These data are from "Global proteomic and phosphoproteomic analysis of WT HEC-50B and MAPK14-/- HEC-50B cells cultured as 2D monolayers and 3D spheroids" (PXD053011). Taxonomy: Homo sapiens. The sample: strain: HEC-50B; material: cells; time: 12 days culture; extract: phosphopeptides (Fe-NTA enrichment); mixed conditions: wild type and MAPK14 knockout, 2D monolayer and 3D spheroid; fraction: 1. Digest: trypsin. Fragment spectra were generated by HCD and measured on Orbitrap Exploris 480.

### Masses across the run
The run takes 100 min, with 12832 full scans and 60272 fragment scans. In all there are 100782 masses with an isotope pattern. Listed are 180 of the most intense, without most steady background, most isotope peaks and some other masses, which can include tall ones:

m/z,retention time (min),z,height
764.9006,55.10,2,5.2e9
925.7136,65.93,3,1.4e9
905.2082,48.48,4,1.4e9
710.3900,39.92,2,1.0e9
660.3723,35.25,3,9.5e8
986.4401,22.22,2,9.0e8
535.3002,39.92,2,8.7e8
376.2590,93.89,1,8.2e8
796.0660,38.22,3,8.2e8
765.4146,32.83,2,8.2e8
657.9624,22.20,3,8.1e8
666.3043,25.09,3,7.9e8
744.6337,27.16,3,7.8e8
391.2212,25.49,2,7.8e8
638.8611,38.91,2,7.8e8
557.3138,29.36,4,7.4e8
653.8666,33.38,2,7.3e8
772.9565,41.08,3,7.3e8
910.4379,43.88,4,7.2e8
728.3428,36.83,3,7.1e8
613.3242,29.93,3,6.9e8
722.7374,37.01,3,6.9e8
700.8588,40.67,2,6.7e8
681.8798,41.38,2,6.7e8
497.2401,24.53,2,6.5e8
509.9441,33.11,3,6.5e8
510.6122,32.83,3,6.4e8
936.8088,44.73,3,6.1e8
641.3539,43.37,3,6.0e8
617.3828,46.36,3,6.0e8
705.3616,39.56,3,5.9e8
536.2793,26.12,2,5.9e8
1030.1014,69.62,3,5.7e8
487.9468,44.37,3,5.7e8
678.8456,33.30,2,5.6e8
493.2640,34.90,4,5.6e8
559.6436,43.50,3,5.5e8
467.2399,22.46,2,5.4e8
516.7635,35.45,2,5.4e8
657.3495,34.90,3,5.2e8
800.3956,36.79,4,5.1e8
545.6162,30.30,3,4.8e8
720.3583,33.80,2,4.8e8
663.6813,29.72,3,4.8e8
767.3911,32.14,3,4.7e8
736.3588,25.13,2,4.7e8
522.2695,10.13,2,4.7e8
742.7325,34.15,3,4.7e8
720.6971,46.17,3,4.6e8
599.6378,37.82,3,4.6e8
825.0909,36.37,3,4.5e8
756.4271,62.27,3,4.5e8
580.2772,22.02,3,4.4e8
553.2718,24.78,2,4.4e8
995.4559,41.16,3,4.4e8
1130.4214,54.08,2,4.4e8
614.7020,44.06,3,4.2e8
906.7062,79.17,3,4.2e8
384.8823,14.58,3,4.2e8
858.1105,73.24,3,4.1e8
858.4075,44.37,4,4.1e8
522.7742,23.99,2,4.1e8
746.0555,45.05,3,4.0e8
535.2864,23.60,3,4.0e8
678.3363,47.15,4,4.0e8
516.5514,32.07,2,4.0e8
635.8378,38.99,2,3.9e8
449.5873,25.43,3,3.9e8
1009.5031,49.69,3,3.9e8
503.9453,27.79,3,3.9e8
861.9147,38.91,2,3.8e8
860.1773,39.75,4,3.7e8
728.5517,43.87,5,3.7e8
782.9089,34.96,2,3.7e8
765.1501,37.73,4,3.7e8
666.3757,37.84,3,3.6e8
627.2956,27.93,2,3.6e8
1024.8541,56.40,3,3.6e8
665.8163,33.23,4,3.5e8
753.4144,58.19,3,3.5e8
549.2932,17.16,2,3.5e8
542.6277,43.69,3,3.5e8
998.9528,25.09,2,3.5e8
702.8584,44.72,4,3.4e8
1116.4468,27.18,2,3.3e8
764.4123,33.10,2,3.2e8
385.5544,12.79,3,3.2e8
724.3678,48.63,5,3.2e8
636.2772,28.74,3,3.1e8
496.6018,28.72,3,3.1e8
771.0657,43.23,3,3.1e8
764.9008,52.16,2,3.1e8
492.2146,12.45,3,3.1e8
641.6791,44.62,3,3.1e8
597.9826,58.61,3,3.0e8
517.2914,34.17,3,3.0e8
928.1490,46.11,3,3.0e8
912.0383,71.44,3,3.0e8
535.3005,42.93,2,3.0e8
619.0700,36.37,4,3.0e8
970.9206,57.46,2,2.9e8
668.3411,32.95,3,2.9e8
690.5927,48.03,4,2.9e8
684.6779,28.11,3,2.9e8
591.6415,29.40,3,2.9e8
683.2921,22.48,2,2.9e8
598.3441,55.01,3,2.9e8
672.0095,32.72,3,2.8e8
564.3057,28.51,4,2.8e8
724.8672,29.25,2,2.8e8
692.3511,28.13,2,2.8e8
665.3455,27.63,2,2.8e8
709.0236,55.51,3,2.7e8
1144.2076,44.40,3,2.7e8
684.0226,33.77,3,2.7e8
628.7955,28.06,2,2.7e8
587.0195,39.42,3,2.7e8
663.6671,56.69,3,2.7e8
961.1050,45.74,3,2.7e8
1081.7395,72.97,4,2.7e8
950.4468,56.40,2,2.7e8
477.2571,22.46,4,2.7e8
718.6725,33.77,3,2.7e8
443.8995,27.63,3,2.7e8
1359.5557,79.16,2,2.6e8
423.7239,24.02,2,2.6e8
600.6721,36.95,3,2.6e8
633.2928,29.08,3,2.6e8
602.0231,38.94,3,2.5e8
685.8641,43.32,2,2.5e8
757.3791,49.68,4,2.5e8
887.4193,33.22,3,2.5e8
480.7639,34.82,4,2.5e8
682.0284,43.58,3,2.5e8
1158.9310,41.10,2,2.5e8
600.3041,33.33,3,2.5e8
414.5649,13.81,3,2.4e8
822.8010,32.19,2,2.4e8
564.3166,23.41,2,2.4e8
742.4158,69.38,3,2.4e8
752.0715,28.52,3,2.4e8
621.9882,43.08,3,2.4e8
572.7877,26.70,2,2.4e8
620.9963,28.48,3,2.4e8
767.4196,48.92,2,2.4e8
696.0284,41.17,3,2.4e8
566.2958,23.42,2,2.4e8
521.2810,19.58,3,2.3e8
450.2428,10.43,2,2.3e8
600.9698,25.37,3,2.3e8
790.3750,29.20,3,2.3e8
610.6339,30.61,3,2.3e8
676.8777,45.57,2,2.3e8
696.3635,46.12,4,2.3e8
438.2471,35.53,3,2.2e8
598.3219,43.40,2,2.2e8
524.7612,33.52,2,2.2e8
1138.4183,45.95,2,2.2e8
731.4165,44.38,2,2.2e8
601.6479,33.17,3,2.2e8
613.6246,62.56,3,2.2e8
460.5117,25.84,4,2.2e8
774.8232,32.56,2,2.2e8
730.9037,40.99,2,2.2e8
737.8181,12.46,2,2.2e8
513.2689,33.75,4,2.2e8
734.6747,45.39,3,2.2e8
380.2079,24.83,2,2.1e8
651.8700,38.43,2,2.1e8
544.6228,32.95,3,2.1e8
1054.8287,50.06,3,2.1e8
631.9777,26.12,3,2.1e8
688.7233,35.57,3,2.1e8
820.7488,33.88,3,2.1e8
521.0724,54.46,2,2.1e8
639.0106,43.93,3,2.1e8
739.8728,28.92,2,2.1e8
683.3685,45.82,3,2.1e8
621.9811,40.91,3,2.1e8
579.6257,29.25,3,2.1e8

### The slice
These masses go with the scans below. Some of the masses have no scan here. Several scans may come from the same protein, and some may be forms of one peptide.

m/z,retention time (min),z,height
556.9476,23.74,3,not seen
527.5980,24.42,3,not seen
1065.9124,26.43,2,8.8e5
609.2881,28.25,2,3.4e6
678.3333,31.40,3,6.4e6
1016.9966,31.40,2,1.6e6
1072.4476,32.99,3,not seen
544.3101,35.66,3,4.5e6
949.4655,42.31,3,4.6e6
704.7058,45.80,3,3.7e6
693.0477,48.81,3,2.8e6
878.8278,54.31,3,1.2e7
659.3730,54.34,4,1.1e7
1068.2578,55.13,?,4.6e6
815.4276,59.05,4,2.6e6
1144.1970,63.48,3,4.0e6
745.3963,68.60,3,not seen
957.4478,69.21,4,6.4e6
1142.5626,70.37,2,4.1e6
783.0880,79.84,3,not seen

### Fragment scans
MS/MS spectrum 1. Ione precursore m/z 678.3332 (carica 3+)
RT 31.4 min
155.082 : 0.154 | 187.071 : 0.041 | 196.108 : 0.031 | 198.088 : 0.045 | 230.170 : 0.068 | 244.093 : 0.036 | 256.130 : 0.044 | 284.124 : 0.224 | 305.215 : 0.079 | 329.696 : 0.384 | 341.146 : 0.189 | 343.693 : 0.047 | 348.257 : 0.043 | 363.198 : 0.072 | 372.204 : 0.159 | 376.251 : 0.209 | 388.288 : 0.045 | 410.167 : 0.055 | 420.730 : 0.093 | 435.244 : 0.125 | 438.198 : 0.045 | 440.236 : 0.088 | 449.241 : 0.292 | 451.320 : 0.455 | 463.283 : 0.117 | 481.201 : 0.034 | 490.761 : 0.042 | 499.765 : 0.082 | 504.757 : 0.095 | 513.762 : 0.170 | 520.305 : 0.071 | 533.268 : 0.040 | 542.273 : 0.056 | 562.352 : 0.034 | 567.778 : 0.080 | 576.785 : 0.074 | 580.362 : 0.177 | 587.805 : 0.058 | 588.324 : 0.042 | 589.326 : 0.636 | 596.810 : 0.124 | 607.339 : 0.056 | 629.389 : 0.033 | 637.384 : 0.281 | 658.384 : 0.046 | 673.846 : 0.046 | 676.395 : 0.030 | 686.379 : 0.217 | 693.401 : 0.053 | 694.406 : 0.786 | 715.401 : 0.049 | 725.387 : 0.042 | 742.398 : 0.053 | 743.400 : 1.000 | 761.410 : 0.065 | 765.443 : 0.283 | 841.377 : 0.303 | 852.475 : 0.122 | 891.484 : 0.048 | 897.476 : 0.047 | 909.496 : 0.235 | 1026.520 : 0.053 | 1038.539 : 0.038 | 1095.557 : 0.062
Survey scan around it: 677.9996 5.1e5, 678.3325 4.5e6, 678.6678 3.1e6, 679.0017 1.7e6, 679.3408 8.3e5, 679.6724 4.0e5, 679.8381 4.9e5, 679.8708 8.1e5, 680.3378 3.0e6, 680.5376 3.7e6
Suggested sequence: (tmtpro)-ASGS(ph)PGPGEGSAGGEK(tmtpro), probability 0.99
Matched peaks: 451.320 -> y1 | 580.362 -> y2 | 637.384 -> y3 | 694.406 -> y4 | 765.443 -> y5 | 852.475 -> y6 | 909.496 -> y7 | 1038.539 -> y8 | 1095.557 -> y9 | 596.810 -> y10++ | 673.846 -> y12++ | 376.251 -> b1 | 463.283 -> b2 | 520.305 -> b3 | 841.377 -> b6 | 562.352 -> y2-H2O | 676.395 -> y4-H2O | 891.484 -> y7-H2O | 587.805 -> y10-H2O++ | 589.326 -> b4-H3PO4 | 686.379 -> b5-H3PO4 | 743.400 -> b6-H3PO4 | 897.476 -> b8-H3PO4 | 1026.520 -> b9-H3PO4 | 348.257 -> a1 | 155.082 -> internal PG | 187.071 -> internal GE | 244.093 -> internal GEG | 284.124 -> internal PGE | 341.146 -> internal GPGE | 438.198 -> internal PGPGE | 305.215 -> intact tag

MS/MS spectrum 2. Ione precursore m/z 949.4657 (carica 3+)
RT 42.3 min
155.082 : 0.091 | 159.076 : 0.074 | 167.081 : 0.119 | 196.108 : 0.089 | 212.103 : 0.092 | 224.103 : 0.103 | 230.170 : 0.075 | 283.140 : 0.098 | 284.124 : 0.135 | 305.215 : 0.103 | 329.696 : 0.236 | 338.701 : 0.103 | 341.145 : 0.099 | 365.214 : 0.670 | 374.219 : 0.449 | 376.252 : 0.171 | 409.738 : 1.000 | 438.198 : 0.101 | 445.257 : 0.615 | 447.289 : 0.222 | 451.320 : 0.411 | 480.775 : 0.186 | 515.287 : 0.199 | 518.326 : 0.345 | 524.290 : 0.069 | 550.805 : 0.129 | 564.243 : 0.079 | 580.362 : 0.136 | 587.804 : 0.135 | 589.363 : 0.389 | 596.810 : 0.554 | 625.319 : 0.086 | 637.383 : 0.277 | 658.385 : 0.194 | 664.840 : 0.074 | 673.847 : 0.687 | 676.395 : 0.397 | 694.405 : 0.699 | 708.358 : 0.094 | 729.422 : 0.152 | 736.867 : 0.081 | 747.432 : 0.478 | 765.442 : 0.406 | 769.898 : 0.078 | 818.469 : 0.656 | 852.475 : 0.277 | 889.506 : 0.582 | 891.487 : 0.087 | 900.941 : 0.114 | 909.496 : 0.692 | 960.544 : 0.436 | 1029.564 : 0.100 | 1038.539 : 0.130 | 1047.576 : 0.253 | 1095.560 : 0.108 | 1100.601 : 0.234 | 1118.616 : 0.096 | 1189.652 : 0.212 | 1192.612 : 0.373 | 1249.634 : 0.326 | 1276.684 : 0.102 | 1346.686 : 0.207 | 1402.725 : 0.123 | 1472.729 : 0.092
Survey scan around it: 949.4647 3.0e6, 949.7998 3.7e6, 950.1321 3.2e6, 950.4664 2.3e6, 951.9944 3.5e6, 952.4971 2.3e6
Relative to scan 1, this peptide measures about 813.40 Da heavier. Recurring here: that scan's y4, y5, y6, y7, y8, y9, y10++ and y12++. Moved by the same mass: scan 1's b2 to 1276.684 (b13 here).
Suggested sequence: (tmtpro)-AAAASAAAASAASGS(ph)PGPGEGSAGGEK(tmtpro), probability 0.95
Matched peaks: 451.320 -> y1 | 580.362 -> y2 | 637.383 -> y3 | 694.405 -> y4 | 765.442 -> y5 | 852.475 -> y6 | 909.496 -> y7 | 1038.539 -> y8 | 1095.560 -> y9 | 1192.612 -> y10 | 596.810 -> y10++ | 1249.634 -> y11 | 625.319 -> y11++ | 1346.686 -> y12 | 673.847 -> y12++ | 376.252 -> b1 | 447.289 -> b2 | 518.326 -> b3 | 589.363 -> b4 | 676.395 -> b5 | 747.432 -> b6 | 818.469 -> b7 | 889.506 -> b8 | 960.544 -> b9 | 1047.576 -> b10 | 1118.616 -> b11 | 1189.652 -> b12 | 1276.684 -> b13 | 338.701 -> y4-H2O++ | 374.219 -> y5-H2O++ | 891.487 -> y7-H2O | 587.804 -> y10-H2O++ | 664.840 -> y12-H2O++ | 708.358 -> y13-H3PO4++ | 1472.729 -> y14-H3PO4 | 736.867 -> y14-H3PO4++ | 658.385 -> b5-H2O | 729.422 -> b6-H2O | 1029.564 -> b10-H2O | 1100.601 -> b11-H2O | 1402.725 -> b15-H3PO4 | 155.082 -> internal PG | 159.076 -> internal AS | 212.103 -> internal GPG | 284.124 -> internal PGE | 341.145 -> internal GPGE | 438.198 -> internal PGPGE | 305.215 -> intact tag

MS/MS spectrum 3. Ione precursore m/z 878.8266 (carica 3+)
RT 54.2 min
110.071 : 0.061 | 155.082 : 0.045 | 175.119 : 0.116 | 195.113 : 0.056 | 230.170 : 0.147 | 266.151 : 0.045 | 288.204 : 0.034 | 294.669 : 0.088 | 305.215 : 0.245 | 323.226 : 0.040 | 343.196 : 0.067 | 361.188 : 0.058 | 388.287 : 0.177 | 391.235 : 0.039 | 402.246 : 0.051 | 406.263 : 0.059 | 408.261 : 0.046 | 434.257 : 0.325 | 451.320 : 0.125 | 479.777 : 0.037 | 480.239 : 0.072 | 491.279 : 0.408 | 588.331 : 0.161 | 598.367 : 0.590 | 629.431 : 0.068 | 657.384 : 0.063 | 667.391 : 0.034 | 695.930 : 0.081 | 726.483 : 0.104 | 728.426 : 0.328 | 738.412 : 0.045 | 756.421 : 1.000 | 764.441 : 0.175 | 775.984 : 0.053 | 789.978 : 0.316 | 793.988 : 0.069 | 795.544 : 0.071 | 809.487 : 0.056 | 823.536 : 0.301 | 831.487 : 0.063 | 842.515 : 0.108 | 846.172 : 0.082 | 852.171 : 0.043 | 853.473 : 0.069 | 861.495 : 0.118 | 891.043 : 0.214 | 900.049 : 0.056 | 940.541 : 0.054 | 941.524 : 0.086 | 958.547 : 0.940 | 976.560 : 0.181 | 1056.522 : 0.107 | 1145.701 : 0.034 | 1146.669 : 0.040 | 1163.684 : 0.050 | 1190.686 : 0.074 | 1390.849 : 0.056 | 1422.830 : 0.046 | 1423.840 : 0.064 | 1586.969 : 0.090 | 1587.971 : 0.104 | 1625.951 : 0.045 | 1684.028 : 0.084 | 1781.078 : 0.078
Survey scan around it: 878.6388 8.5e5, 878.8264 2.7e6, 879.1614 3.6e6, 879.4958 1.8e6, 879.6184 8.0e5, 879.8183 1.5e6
Suggested sequence: (tmtpro)-EGPPAPPPVK(tmtpro)PPPS(ph)PVNIR, probability 0.99
Matched peaks: 175.119 -> y1 | 288.204 -> y2 | 402.246 -> y3 | 598.367 -> y5 | 480.239 -> y8++ | 1056.522 -> y9 | 434.257 -> b1 | 491.279 -> b2 | 588.331 -> b3 | 756.421 -> b5 | 853.473 -> b6 | 789.978 -> b10++ | 667.391 -> y6-H3PO4 | 764.441 -> y7-H3PO4 | 861.495 -> y8-H3PO4 | 958.547 -> y9-H3PO4 | 479.777 -> y9-H3PO4++ | 1390.849 -> y10-H3PO4 | 695.930 -> y10-H3PO4++ | 1586.969 -> y12-H3PO4 | 793.988 -> y12-H3PO4++ | 1684.028 -> y13-H3PO4 | 842.515 -> y13-H3PO4++ | 1781.078 -> y14-H3PO4 | 891.043 -> y14-H3PO4++ | 738.412 -> b5-H2O | 406.263 -> a1 | 728.426 -> a5 | 846.172 -> p-H3PO4+++ | 155.082 -> internal GP | 195.113 -> internal PP | 266.151 -> internal PPA | 391.235 -> internal PPPV | 629.431 -> internal PVK(tmtpro) | 726.483 -> internal PPVK(tmtpro) | 823.536 -> internal PPPVK(tmtpro) | 305.215 -> intact tag | 1587.971 -> y12-H3PO4 13C

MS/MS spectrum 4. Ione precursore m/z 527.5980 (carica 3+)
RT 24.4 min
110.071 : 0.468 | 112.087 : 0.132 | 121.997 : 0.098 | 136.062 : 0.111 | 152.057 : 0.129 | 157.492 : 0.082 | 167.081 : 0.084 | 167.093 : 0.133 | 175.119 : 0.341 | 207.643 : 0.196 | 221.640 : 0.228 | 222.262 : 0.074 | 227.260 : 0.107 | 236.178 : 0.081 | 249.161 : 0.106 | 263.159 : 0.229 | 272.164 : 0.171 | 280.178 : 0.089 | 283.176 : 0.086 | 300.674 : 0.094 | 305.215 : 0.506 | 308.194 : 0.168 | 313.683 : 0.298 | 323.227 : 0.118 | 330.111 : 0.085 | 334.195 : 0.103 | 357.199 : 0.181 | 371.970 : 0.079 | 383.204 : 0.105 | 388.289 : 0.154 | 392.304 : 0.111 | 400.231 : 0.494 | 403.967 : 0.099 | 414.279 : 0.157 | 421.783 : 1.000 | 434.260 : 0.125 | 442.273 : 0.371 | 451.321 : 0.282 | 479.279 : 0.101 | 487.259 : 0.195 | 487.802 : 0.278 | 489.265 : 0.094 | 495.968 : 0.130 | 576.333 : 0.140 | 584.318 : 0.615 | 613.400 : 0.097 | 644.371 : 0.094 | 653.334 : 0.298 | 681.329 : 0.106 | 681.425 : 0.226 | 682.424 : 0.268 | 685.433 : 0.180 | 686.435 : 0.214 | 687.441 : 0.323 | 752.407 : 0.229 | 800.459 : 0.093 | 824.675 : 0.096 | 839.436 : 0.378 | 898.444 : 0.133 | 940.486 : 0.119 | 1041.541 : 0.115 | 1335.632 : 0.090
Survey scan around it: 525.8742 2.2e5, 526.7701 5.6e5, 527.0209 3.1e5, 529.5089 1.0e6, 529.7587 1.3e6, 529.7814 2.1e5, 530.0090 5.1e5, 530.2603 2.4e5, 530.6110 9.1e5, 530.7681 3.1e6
Suggested sequence: (tmtpro)-HTTSVS(ph)PSPAGR, probability 0.98
Matched peaks: 175.119 -> y1 | 400.231 -> y4 | 487.259 -> y5 | 584.318 -> y6 | 442.273 -> b1 | 221.640 -> b1++ | 272.164 -> b2++ | 644.371 -> b3 | 383.204 -> y4-NH3 | 653.334 -> y7-H3PO4 | 752.407 -> y8-H3PO4 | 839.436 -> y9-H3PO4 | 940.486 -> y10-H3PO4 | 1041.541 -> y11-H3PO4 | 263.159 -> b2-H2O++ | 313.683 -> b3-H2O++ | 357.199 -> b4-H2O++ | 414.279 -> a1 | 110.071 -> imm H | 112.087 -> imm R-NH3 | 305.215 -> intact tag

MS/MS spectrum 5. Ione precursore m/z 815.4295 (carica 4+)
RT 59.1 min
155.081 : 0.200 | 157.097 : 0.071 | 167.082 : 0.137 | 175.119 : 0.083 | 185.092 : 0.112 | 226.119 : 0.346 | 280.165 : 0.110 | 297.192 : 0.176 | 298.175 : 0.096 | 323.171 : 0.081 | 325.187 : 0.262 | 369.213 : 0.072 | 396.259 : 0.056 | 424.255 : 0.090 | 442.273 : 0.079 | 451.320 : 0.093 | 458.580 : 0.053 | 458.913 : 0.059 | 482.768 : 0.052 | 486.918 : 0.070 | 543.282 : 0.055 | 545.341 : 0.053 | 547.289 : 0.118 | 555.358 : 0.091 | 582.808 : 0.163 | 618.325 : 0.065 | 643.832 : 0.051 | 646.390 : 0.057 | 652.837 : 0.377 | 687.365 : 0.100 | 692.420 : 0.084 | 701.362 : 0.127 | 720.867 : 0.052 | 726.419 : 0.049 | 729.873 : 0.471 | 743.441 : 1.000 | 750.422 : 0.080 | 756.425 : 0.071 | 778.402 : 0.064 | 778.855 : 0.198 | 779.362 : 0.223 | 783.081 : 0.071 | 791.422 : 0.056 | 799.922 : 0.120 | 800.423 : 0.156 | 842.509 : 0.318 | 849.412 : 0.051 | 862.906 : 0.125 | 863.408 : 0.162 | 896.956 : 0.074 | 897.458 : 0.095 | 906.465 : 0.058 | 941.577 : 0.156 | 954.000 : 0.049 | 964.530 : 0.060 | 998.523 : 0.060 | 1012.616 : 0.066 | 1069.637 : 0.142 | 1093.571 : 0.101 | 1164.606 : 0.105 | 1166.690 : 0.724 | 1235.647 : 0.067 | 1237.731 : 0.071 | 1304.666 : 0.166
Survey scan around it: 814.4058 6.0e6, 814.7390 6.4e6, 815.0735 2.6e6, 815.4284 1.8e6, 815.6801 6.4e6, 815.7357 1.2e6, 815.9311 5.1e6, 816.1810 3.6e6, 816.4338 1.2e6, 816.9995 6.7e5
Suggested sequence: (tmtpro)-HLHSGQEAAS(ph)PGPAPSLAPGAVVPTSVIAR, probability 0.99
Matched peaks: 175.119 -> y1 | 545.341 -> y5 | 646.390 -> y6 | 743.441 -> y7 | 842.509 -> y8 | 941.577 -> y9 | 1012.616 -> y10 | 1069.637 -> y11 | 1166.690 -> y12 | 1237.731 -> y13 | 442.273 -> b1 | 555.358 -> b2 | 692.420 -> b3 | 964.530 -> b6 | 482.768 -> b6++ | 1093.571 -> b7 | 547.289 -> b7++ | 1164.606 -> b8 | 582.808 -> b8++ | 1235.647 -> b9 | 618.325 -> b9++ | 778.855 -> b12++ | 862.906 -> b14++ | 726.419 -> y7-NH3 | 1304.666 -> b10-H3PO4 | 652.837 -> b10-H3PO4++ | 701.362 -> b11-H3PO4++ | 729.873 -> b12-H3PO4++ | 778.402 -> b13-H3PO4++ | 155.081 -> internal PG | 157.097 -> internal PS-CO | 167.082 -> internal PS-H2O | 185.092 -> internal PS | 226.119 -> internal GPA | 280.165 -> internal PSL-H2O | 298.175 -> internal PSL | 323.171 -> internal PGPA | 325.187 -> internal PGAV | 369.213 -> internal APSL | 424.255 -> internal PGAVV | 779.362 -> b12++ 13C | 863.408 -> b14++ 13C

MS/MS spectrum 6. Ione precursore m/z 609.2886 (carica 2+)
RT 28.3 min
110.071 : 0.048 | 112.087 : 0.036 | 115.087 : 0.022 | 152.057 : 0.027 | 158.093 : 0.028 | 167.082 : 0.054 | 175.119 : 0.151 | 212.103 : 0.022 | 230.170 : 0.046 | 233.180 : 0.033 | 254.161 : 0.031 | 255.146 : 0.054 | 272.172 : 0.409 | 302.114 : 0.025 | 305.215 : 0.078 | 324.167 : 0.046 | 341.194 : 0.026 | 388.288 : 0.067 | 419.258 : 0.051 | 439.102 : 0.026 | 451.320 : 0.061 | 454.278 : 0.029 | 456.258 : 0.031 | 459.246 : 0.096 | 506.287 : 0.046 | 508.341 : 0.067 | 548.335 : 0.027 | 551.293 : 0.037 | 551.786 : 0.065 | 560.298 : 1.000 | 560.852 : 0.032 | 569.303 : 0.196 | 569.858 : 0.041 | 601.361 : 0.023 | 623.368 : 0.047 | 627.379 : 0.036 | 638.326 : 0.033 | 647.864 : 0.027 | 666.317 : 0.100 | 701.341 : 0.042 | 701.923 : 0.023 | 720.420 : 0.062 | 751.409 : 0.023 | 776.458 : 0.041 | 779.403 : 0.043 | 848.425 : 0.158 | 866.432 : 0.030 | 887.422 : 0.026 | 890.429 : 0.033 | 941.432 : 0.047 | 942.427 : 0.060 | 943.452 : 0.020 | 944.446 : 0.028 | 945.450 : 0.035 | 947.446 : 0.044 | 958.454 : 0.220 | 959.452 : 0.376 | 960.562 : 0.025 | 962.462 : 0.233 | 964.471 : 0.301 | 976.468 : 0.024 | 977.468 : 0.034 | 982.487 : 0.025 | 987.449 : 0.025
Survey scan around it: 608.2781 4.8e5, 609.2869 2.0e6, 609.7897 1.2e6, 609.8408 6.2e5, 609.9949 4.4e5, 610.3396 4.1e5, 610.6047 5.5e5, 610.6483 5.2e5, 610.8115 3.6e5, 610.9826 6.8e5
Suggested sequence: (tmtpro)-NSC(cam)LS(ph)PR, probability 0.99
Matched peaks: 175.119 -> y1 | 272.172 -> y2 | 419.258 -> b1 | 506.287 -> b2 | 666.317 -> b3 | 779.403 -> b4 | 158.093 -> y1-NH3 | 254.161 -> y2-H2O | 255.146 -> y2-NH3 | 341.194 -> y3-H3PO4 | 454.278 -> y4-H3PO4 | 701.341 -> y6-H3PO4 | 848.425 -> b5-H3PO4 | 638.326 -> a3 | 751.409 -> a4 | 560.298 -> p-H3PO4++ | 112.087 -> imm R-NH3 | 305.215 -> intact tag

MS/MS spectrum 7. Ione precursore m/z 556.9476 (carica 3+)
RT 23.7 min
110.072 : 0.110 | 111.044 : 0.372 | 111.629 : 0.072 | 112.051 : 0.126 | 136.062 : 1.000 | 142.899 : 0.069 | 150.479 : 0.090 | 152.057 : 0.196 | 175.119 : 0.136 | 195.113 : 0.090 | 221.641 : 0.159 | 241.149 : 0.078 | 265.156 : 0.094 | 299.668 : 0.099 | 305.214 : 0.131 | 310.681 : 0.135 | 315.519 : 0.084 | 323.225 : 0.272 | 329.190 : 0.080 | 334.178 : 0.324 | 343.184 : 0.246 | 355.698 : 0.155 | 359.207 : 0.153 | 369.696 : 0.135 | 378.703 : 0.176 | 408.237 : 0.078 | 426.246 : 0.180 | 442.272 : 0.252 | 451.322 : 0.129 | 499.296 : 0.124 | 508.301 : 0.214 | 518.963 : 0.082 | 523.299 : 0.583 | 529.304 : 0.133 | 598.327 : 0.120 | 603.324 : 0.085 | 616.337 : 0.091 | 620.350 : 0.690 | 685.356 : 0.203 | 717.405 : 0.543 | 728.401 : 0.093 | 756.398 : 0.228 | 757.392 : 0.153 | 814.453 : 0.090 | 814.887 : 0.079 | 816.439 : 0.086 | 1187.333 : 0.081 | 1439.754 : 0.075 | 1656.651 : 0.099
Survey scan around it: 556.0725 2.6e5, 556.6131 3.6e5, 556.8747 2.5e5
Suggested sequence: (tmtpro)-HSSS(ph)APPPPPPGR isolated at M+1, probability 0.70; else (tmtpro)-HSS(ph)SAPPPPPPGR isolated at M+1, probability 0.25
Matched peaks (top candidate): 175.119 -> y1 | 329.190 -> y3 | 426.246 -> y4 | 523.299 -> y5 | 620.350 -> y6 | 310.681 -> y6++ | 717.405 -> y7 | 359.207 -> y7++ | 814.453 -> y8 | 442.272 -> b1 | 221.641 -> b1++ | 529.304 -> b2 | 265.156 -> b2++ | 616.337 -> b3 | 408.237 -> y4-H2O | 603.324 -> y6-NH3 | 598.327 -> b3-H2O | 299.668 -> b3-H2O++ | 685.356 -> b4-H3PO4 | 343.184 -> b4-H3PO4++ | 756.398 -> b5-H3PO4 | 378.703 -> b5-H3PO4++ | 195.113 -> internal PP | 110.072 -> imm H | 305.214 -> intact tag

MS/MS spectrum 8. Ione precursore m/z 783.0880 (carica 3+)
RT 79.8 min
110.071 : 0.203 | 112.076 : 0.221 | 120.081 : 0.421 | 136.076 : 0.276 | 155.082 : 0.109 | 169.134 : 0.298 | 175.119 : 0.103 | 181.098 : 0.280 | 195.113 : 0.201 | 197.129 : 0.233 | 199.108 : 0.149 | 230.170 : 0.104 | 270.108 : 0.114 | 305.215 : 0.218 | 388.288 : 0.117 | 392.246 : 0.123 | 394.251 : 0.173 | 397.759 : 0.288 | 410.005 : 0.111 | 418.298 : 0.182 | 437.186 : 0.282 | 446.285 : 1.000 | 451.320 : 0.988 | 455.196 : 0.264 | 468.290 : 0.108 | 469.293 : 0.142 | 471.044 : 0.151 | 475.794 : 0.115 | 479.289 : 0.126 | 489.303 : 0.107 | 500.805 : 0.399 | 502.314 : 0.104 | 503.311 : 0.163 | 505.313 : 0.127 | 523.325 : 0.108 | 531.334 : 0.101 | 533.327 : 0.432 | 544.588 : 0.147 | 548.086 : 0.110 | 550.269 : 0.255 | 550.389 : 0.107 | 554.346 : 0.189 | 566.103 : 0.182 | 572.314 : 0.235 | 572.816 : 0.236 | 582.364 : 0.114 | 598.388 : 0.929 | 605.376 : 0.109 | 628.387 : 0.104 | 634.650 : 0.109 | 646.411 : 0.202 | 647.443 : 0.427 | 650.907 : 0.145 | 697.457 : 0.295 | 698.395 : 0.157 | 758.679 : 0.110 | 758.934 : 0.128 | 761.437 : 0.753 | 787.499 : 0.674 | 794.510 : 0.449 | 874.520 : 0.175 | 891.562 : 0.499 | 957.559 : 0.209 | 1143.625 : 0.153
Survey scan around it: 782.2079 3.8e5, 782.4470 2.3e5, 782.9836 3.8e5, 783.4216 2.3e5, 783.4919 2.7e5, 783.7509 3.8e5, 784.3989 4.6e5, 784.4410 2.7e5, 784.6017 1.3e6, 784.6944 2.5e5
Suggested sequence: (tmtpro)-LDLDLT(ph)ADSQPPVFK(tmtpro), probability 0.98
Matched peaks: 451.320 -> y1 | 598.388 -> y2 | 697.457 -> y3 | 794.510 -> y4 | 397.759 -> y4++ | 891.562 -> y5 | 446.285 -> y5++ | 418.298 -> b1 | 533.327 -> b2 | 646.411 -> b3 | 761.437 -> b4 | 874.520 -> b5 | 957.559 -> b6-H3PO4 | 1143.625 -> b8-H3PO4 | 169.134 -> internal PV-CO | 195.113 -> internal PP | 197.129 -> internal PV | 120.081 -> imm F | 305.215 -> intact tag

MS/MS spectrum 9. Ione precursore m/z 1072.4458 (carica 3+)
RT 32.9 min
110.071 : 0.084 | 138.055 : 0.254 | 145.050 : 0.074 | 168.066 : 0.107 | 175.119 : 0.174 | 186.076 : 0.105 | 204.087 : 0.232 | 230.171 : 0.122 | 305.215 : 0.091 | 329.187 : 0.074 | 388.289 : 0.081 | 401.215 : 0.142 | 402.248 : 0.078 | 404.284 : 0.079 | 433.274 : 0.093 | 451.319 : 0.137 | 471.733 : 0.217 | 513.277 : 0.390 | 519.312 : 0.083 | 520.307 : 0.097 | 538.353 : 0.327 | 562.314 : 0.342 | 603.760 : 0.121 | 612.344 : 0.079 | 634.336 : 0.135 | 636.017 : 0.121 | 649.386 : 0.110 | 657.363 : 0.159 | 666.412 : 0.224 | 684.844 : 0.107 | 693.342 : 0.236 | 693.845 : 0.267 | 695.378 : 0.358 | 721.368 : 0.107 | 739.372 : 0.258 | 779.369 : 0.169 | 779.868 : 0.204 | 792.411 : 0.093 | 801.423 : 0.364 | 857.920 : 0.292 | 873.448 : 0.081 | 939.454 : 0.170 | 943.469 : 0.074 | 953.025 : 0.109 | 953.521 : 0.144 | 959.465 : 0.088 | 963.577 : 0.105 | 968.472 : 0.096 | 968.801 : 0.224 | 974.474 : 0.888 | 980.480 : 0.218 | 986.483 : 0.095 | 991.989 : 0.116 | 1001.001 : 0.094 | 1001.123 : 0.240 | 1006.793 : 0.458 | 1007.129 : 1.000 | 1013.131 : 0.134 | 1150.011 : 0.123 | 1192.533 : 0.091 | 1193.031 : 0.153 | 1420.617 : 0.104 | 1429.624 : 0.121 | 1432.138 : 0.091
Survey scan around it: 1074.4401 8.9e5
Suggested sequence: (tmtpro)-VDDSPS(ph)TSGGS(ph)SDGDQRESVQQEPER isolated at M+2, probability 0.15; else (tmtpro)-VDDSPS(ph)TS(ph)GGSSDGDQRESVQQEPER isolated at M+2, probability 0.15; else (tmtpro)-VDDSPS(ph)TSGGSS(ph)DGDQRESVQQEPER isolated at M+2, probability 0.15; else (tmtpro)-VDDSPS(ph)T(ph)SGGSSDGDQRESVQQEPER isolated at M+2, probability 0.05
Matched peaks (top candidate): 175.119 -> y1 | 401.215 -> y3 | 693.342 -> y11++ | 779.369 -> y13++ | 404.284 -> b1 | 519.312 -> b2 | 634.336 -> b3 | 721.368 -> b4 | 305.215 -> intact tag | 693.845 -> y11++ 13C | 779.868 -> y13++ 13C

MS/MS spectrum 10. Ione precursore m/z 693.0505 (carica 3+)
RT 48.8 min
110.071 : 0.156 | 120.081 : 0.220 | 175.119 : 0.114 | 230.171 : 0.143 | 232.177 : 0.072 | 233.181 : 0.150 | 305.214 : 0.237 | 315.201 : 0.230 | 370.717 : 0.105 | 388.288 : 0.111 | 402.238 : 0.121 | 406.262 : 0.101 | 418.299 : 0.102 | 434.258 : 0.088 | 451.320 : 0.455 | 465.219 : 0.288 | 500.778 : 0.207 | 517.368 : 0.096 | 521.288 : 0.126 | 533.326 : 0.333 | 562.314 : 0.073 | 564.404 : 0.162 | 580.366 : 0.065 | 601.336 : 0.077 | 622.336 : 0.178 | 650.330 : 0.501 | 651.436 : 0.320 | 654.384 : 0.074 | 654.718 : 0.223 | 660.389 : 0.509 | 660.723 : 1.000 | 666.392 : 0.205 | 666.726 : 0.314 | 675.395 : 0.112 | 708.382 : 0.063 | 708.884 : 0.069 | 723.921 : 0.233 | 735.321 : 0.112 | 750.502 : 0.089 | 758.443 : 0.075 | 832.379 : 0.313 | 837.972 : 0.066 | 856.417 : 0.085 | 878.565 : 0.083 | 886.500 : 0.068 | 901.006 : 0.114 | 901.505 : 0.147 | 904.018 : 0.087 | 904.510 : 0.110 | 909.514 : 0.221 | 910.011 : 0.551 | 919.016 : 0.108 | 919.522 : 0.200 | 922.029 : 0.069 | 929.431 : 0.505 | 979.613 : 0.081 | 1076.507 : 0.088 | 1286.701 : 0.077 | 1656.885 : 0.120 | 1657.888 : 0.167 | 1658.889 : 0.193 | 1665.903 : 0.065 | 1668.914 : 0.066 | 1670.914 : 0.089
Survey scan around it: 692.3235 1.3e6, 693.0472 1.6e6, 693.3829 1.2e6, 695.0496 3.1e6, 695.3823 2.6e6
Suggested sequence: (tmtpro)-LDGGRQS(ph)TGAVSLK(tmtpro), probability 0.99
Matched peaks: 451.320 -> y1 | 564.404 -> y2 | 651.436 -> y3 | 750.502 -> y4 | 878.565 -> y6 | 979.613 -> y7 | 418.299 -> b1 | 533.326 -> b2 | 402.238 -> b5++ | 723.921 -> y12-H3PO4++ | 500.778 -> b7-H3PO4++ | 708.382 -> b12-H3PO4++ | 660.389 -> p-H3PO4+++ | 305.214 -> intact tag | 660.723 -> p-H3PO4+++ 13C | 708.884 -> b12-H3PO4++ 13C

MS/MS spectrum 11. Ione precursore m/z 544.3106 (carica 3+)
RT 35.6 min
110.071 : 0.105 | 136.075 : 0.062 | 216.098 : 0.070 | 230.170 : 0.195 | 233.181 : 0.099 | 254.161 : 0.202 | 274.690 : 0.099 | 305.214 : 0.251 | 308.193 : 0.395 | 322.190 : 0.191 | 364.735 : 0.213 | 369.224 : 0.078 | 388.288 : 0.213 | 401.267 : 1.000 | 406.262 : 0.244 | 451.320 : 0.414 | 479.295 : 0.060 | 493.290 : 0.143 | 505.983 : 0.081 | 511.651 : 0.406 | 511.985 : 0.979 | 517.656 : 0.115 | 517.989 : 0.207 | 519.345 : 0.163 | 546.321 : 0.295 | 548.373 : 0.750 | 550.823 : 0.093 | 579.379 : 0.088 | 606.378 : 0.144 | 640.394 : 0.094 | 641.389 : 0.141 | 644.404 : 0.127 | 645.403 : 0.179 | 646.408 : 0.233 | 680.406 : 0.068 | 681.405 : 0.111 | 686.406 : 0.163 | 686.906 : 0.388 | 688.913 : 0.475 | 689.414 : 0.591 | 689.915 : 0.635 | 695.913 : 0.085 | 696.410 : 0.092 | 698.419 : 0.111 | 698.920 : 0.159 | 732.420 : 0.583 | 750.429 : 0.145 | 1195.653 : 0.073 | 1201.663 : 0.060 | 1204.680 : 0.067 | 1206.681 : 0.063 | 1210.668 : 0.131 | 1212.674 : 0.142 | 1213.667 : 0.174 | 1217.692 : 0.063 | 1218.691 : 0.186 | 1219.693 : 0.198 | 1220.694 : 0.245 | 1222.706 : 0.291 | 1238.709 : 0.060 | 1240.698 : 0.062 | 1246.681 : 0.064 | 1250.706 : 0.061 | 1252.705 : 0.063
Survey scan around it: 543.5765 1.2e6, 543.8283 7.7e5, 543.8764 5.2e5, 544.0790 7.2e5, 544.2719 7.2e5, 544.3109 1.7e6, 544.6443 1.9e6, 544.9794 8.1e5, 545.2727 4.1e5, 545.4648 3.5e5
Suggested sequence: (tmtpro)-TLSGS(ph)PRPK(tmtpro), probability 0.80
Matched peaks: 451.320 -> y1 | 548.373 -> y2 | 274.690 -> y2++ | 401.267 -> y4++ | 406.262 -> b1 | 519.345 -> b2 | 606.378 -> b3 | 732.420 -> b5-H3PO4 | 493.290 -> b7-H3PO4++ | 511.651 -> p-H3PO4+++ | 305.214 -> intact tag

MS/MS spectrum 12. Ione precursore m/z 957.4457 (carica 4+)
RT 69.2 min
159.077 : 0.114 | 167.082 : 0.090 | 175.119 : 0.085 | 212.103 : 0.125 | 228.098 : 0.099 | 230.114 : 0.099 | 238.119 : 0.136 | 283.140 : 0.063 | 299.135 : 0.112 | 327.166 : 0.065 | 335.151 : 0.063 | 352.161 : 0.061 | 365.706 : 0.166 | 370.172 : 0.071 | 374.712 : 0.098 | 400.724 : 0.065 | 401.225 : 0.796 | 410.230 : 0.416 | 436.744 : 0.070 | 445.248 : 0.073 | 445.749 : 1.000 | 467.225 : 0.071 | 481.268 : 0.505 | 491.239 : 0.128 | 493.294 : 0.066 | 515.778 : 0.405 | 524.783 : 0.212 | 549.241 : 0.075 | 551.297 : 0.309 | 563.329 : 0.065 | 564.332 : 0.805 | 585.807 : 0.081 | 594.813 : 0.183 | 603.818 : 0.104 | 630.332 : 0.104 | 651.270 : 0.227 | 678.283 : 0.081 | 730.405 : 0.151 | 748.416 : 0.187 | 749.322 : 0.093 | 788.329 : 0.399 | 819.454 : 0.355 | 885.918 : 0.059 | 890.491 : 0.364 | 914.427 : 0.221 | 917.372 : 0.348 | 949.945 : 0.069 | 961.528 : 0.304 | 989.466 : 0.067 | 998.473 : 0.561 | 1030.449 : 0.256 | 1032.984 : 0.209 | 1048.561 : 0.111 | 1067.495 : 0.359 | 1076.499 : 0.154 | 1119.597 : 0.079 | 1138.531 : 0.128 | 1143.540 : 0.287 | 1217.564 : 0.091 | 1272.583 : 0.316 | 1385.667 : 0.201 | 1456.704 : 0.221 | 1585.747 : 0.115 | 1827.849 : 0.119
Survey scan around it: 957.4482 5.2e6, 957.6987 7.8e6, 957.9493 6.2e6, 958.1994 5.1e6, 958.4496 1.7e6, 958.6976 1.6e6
Suggested sequence: (tmtpro)-STAPSAAASASASAAASS(ph)PAGGGAEALELLEHC(cam)GVC(cam)R, probability 0.95
Matched peaks: 175.119 -> y1 | 335.151 -> y2 | 491.239 -> y4 | 651.270 -> y5 | 788.329 -> y6 | 917.372 -> y7 | 1030.449 -> y8 | 1143.540 -> y9 | 1272.583 -> y10 | 1385.667 -> y11 | 1456.704 -> y12 | 1585.747 -> y13 | 885.918 -> y16++ | 1827.849 -> y17 | 914.427 -> y17++ | 949.945 -> y18++ | 998.473 -> y19++ | 493.294 -> b2 | 564.332 -> b3 | 748.416 -> b5 | 819.454 -> b6 | 890.491 -> b7 | 961.528 -> b8 | 1048.561 -> b9 | 1119.597 -> b10 | 989.466 -> y19-H2O++ | 1032.984 -> y20-H3PO4++ | 1076.499 -> y21-H3PO4++ | 730.405 -> b5-H2O | 159.077 -> internal SA | 212.103 -> internal SAA-H2O | 230.114 -> internal SAA | 283.140 -> internal PAGG | 327.166 -> internal APSA

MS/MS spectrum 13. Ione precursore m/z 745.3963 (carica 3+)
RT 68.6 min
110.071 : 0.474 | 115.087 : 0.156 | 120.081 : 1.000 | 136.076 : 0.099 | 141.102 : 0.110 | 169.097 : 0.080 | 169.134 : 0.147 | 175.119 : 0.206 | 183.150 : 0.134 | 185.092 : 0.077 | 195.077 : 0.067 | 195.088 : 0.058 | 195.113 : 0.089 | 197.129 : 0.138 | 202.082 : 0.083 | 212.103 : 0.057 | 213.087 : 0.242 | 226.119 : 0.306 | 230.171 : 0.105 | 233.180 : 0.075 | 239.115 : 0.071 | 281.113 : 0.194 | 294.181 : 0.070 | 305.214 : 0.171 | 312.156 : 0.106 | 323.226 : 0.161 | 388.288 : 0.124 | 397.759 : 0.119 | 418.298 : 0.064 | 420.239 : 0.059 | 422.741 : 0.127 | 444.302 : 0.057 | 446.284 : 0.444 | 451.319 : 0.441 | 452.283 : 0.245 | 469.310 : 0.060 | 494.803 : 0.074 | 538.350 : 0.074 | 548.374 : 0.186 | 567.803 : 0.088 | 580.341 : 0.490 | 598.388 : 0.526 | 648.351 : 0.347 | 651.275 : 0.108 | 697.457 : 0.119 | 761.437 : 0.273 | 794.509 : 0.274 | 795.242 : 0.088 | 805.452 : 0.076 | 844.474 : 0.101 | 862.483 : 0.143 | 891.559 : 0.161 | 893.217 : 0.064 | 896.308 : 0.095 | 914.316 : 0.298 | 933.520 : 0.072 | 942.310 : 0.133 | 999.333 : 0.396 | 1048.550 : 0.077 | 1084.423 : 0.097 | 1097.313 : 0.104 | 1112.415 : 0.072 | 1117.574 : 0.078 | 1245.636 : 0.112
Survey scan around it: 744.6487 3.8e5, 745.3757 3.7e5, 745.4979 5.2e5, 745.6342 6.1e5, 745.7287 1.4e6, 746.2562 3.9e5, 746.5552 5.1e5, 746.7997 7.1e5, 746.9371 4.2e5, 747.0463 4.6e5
Relative to scan 8, the neutral mass is about 113.08 Da lighter. Recurring here: scan 8's y1, y2, y3, y4, y4++, y5 and y5++. Shifted by that mass: that scan's b4 to 648.351 (b3 here), b5 to 761.437 (b4 here).
Suggested sequence: (tmtpro)-DLDLTADS(ph)QPPVFK(tmtpro), probability 0.99
Matched peaks: 451.319 -> y1 | 598.388 -> y2 | 697.457 -> y3 | 794.509 -> y4 | 397.759 -> y4++ | 891.559 -> y5 | 446.284 -> y5++ | 420.239 -> b1 | 648.351 -> b3 | 761.437 -> b4 | 862.483 -> b5 | 933.520 -> b6 | 1048.550 -> b7 | 844.474 -> b5-H2O | 1117.574 -> b8-H3PO4 | 1245.636 -> b9-H3PO4 | 294.181 -> internal PPV | 120.081 -> imm F | 305.214 -> intact tag

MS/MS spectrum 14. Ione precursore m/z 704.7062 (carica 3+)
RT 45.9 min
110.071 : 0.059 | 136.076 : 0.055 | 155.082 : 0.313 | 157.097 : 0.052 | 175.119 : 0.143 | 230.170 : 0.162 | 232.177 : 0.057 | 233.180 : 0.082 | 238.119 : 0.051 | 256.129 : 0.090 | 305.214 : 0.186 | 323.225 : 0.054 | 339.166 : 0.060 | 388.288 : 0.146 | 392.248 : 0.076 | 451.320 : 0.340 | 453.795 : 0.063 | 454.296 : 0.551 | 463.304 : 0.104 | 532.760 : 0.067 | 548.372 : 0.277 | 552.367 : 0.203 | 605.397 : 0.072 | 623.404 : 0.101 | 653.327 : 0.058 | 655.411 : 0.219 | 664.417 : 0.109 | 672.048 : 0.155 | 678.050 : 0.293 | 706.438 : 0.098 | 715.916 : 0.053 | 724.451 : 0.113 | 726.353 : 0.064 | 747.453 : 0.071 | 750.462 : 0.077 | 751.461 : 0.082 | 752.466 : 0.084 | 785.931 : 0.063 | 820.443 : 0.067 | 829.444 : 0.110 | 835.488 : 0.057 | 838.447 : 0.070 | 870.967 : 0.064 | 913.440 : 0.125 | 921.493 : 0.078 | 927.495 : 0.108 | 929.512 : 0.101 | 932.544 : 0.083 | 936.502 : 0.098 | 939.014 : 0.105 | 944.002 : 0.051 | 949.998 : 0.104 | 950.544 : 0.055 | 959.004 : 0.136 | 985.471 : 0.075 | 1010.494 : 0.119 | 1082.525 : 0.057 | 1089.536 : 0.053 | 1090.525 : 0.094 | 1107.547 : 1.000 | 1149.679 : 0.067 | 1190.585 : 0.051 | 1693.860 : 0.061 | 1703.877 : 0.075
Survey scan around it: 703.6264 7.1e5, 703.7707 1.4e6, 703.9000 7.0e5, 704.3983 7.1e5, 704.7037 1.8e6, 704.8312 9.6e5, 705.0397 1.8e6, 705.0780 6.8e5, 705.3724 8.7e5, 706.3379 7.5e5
Suggested sequence: (tmtpro)-SK(tmtpro)T(ph)PPPYSVYER, probability 0.99
Matched peaks: 175.119 -> y1 | 653.327 -> y5 | 913.440 -> y7 | 1010.494 -> y8 | 1107.547 -> y9 | 392.248 -> b1 | 1089.536 -> y9-H2O | 1090.525 -> y9-NH3 | 1190.585 -> y10-H3PO4 | 454.296 -> b3-H3PO4++ | 672.048 -> p-H3PO4+++ | 136.076 -> imm Y | 305.214 -> intact tag

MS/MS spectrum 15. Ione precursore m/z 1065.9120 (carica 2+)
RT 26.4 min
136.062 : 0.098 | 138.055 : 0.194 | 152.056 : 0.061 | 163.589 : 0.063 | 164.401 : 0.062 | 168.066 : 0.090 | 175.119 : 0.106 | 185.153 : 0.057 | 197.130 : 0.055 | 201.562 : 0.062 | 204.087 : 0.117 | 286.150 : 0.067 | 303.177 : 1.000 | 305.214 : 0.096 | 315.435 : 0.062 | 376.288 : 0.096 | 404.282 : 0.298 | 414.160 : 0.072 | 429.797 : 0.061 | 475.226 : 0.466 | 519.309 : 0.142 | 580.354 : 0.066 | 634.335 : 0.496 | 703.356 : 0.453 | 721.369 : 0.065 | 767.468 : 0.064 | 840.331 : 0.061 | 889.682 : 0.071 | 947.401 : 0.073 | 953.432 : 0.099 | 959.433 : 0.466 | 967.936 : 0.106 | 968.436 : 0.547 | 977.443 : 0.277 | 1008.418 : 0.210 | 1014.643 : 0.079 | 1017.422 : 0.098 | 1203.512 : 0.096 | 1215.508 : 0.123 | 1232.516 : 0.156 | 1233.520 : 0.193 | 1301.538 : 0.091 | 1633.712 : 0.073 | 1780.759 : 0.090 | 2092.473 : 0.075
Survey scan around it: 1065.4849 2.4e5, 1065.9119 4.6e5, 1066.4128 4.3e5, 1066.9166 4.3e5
Suggested sequence: (tmtpro)-VDDS(ph)PSTSGGS(ph)SDGDQR, probability 0.20; else (tmtpro)-VDDS(ph)PSTSGGSS(ph)DGDQR, probability 0.20; else (tmtpro)-VDDS(ph)PSTS(ph)GGSSDGDQR, probability 0.15; else (tmtpro)-VDDS(ph)PS(ph)TSGGSSDGDQR, probability 0.10
Matched peaks (top candidate): 175.119 -> y1 | 303.177 -> y2 | 475.226 -> y4 | 404.282 -> b1 | 519.309 -> b2 | 634.335 -> b3 | 286.150 -> y2-NH3 | 1232.516 -> y13-H3PO4 | 703.356 -> b4-H3PO4 | 376.288 -> a1 | 305.214 -> intact tag | 1233.520 -> y13-H3PO4 13C

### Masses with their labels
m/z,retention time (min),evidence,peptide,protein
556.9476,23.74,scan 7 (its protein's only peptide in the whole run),(tmtpro)-HSSS(ph)APPPPPPGR isolated at M+1 (site uncertain),WIPF2 (rests on one peptide)
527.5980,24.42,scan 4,(tmtpro)-HTTSVS(ph)PSPAGR,DOCK4
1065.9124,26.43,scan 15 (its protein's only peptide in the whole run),(tmtpro)-VDDS(ph)PSTSGGS(ph)SDGDQR (only a guess),"UBE2E2, if the peptide is right (rests on one peptide)"
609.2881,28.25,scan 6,(tmtpro)-NSC(cam)LS(ph)PR,DOCK4
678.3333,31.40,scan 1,(tmtpro)-ASGS(ph)PGPGEGSAGGEK(tmtpro),TRIM28
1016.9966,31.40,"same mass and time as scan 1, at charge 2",(tmtpro)-ASGS(ph)PGPGEGSAGGEK(tmtpro),TRIM28
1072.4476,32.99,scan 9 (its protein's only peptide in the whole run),(tmtpro)-VDDSPS(ph)TSGGS(ph)SDGDQRESVQQEPER isolated at M+2 (only a guess),"UBE2E2, if the peptide is right (rests on one peptide)"
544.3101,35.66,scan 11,(tmtpro)-TLSGS(ph)PRPK(tmtpro) (uncertain),"CABLES1, if the peptide is right"
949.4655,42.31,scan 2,(tmtpro)-AAAASAAAASAASGS(ph)PGPGEGSAGGEK(tmtpro),TRIM28
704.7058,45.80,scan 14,(tmtpro)-SK(tmtpro)T(ph)PPPYSVYER,DOCK4
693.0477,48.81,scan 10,(tmtpro)-LDGGRQS(ph)TGAVSLK(tmtpro),CABLES1
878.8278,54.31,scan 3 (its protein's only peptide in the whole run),(tmtpro)-EGPPAPPPVK(tmtpro)PPPS(ph)PVNIR,WIPF2 (rests on one peptide)
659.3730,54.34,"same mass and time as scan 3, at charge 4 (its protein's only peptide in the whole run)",(tmtpro)-EGPPAPPPVK(tmtpro)PPPS(ph)PVNIR,WIPF2 (rests on one peptide)
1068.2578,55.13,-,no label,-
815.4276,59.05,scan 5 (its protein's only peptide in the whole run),(tmtpro)-HLHSGQEAAS(ph)PGPAPSLAPGAVVPTSVIAR,TJAP1 (rests on one peptide)
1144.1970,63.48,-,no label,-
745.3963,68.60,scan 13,(tmtpro)-DLDLTADS(ph)QPPVFK(tmtpro),TRIM28
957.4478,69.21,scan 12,(tmtpro)-STAPSAAASASASAAASS(ph)PAGGGAEALELLEHC(cam)GVC(cam)R,TRIM28
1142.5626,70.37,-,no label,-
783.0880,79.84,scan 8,(tmtpro)-LDLDLT(ph)ADSQPPVFK(tmtpro),TRIM28

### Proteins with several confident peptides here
- Scans 1, 2, 8, 12 and 13: 5 peptides of Transcription intermediary factor 1-beta (TRIM28, Q13263). These scans cover residues 5-31, 33-69 and 493-507 of its 835 residues.
- Scans 3 and 7: 2 peptides of WAS/WASL-interacting protein family member 2 (WIPF2, Q8TF74). These scans cover residues 172-184 and 222-240 of its 440 residues.
- Scans 4, 6 and 14: 3 peptides of Dedicator of cytokinesis protein 4 (DOCK4, Q8N1I0). These scans cover residues 1713-1719, 1803-1814 and 1897-1908 of its 1966 residues.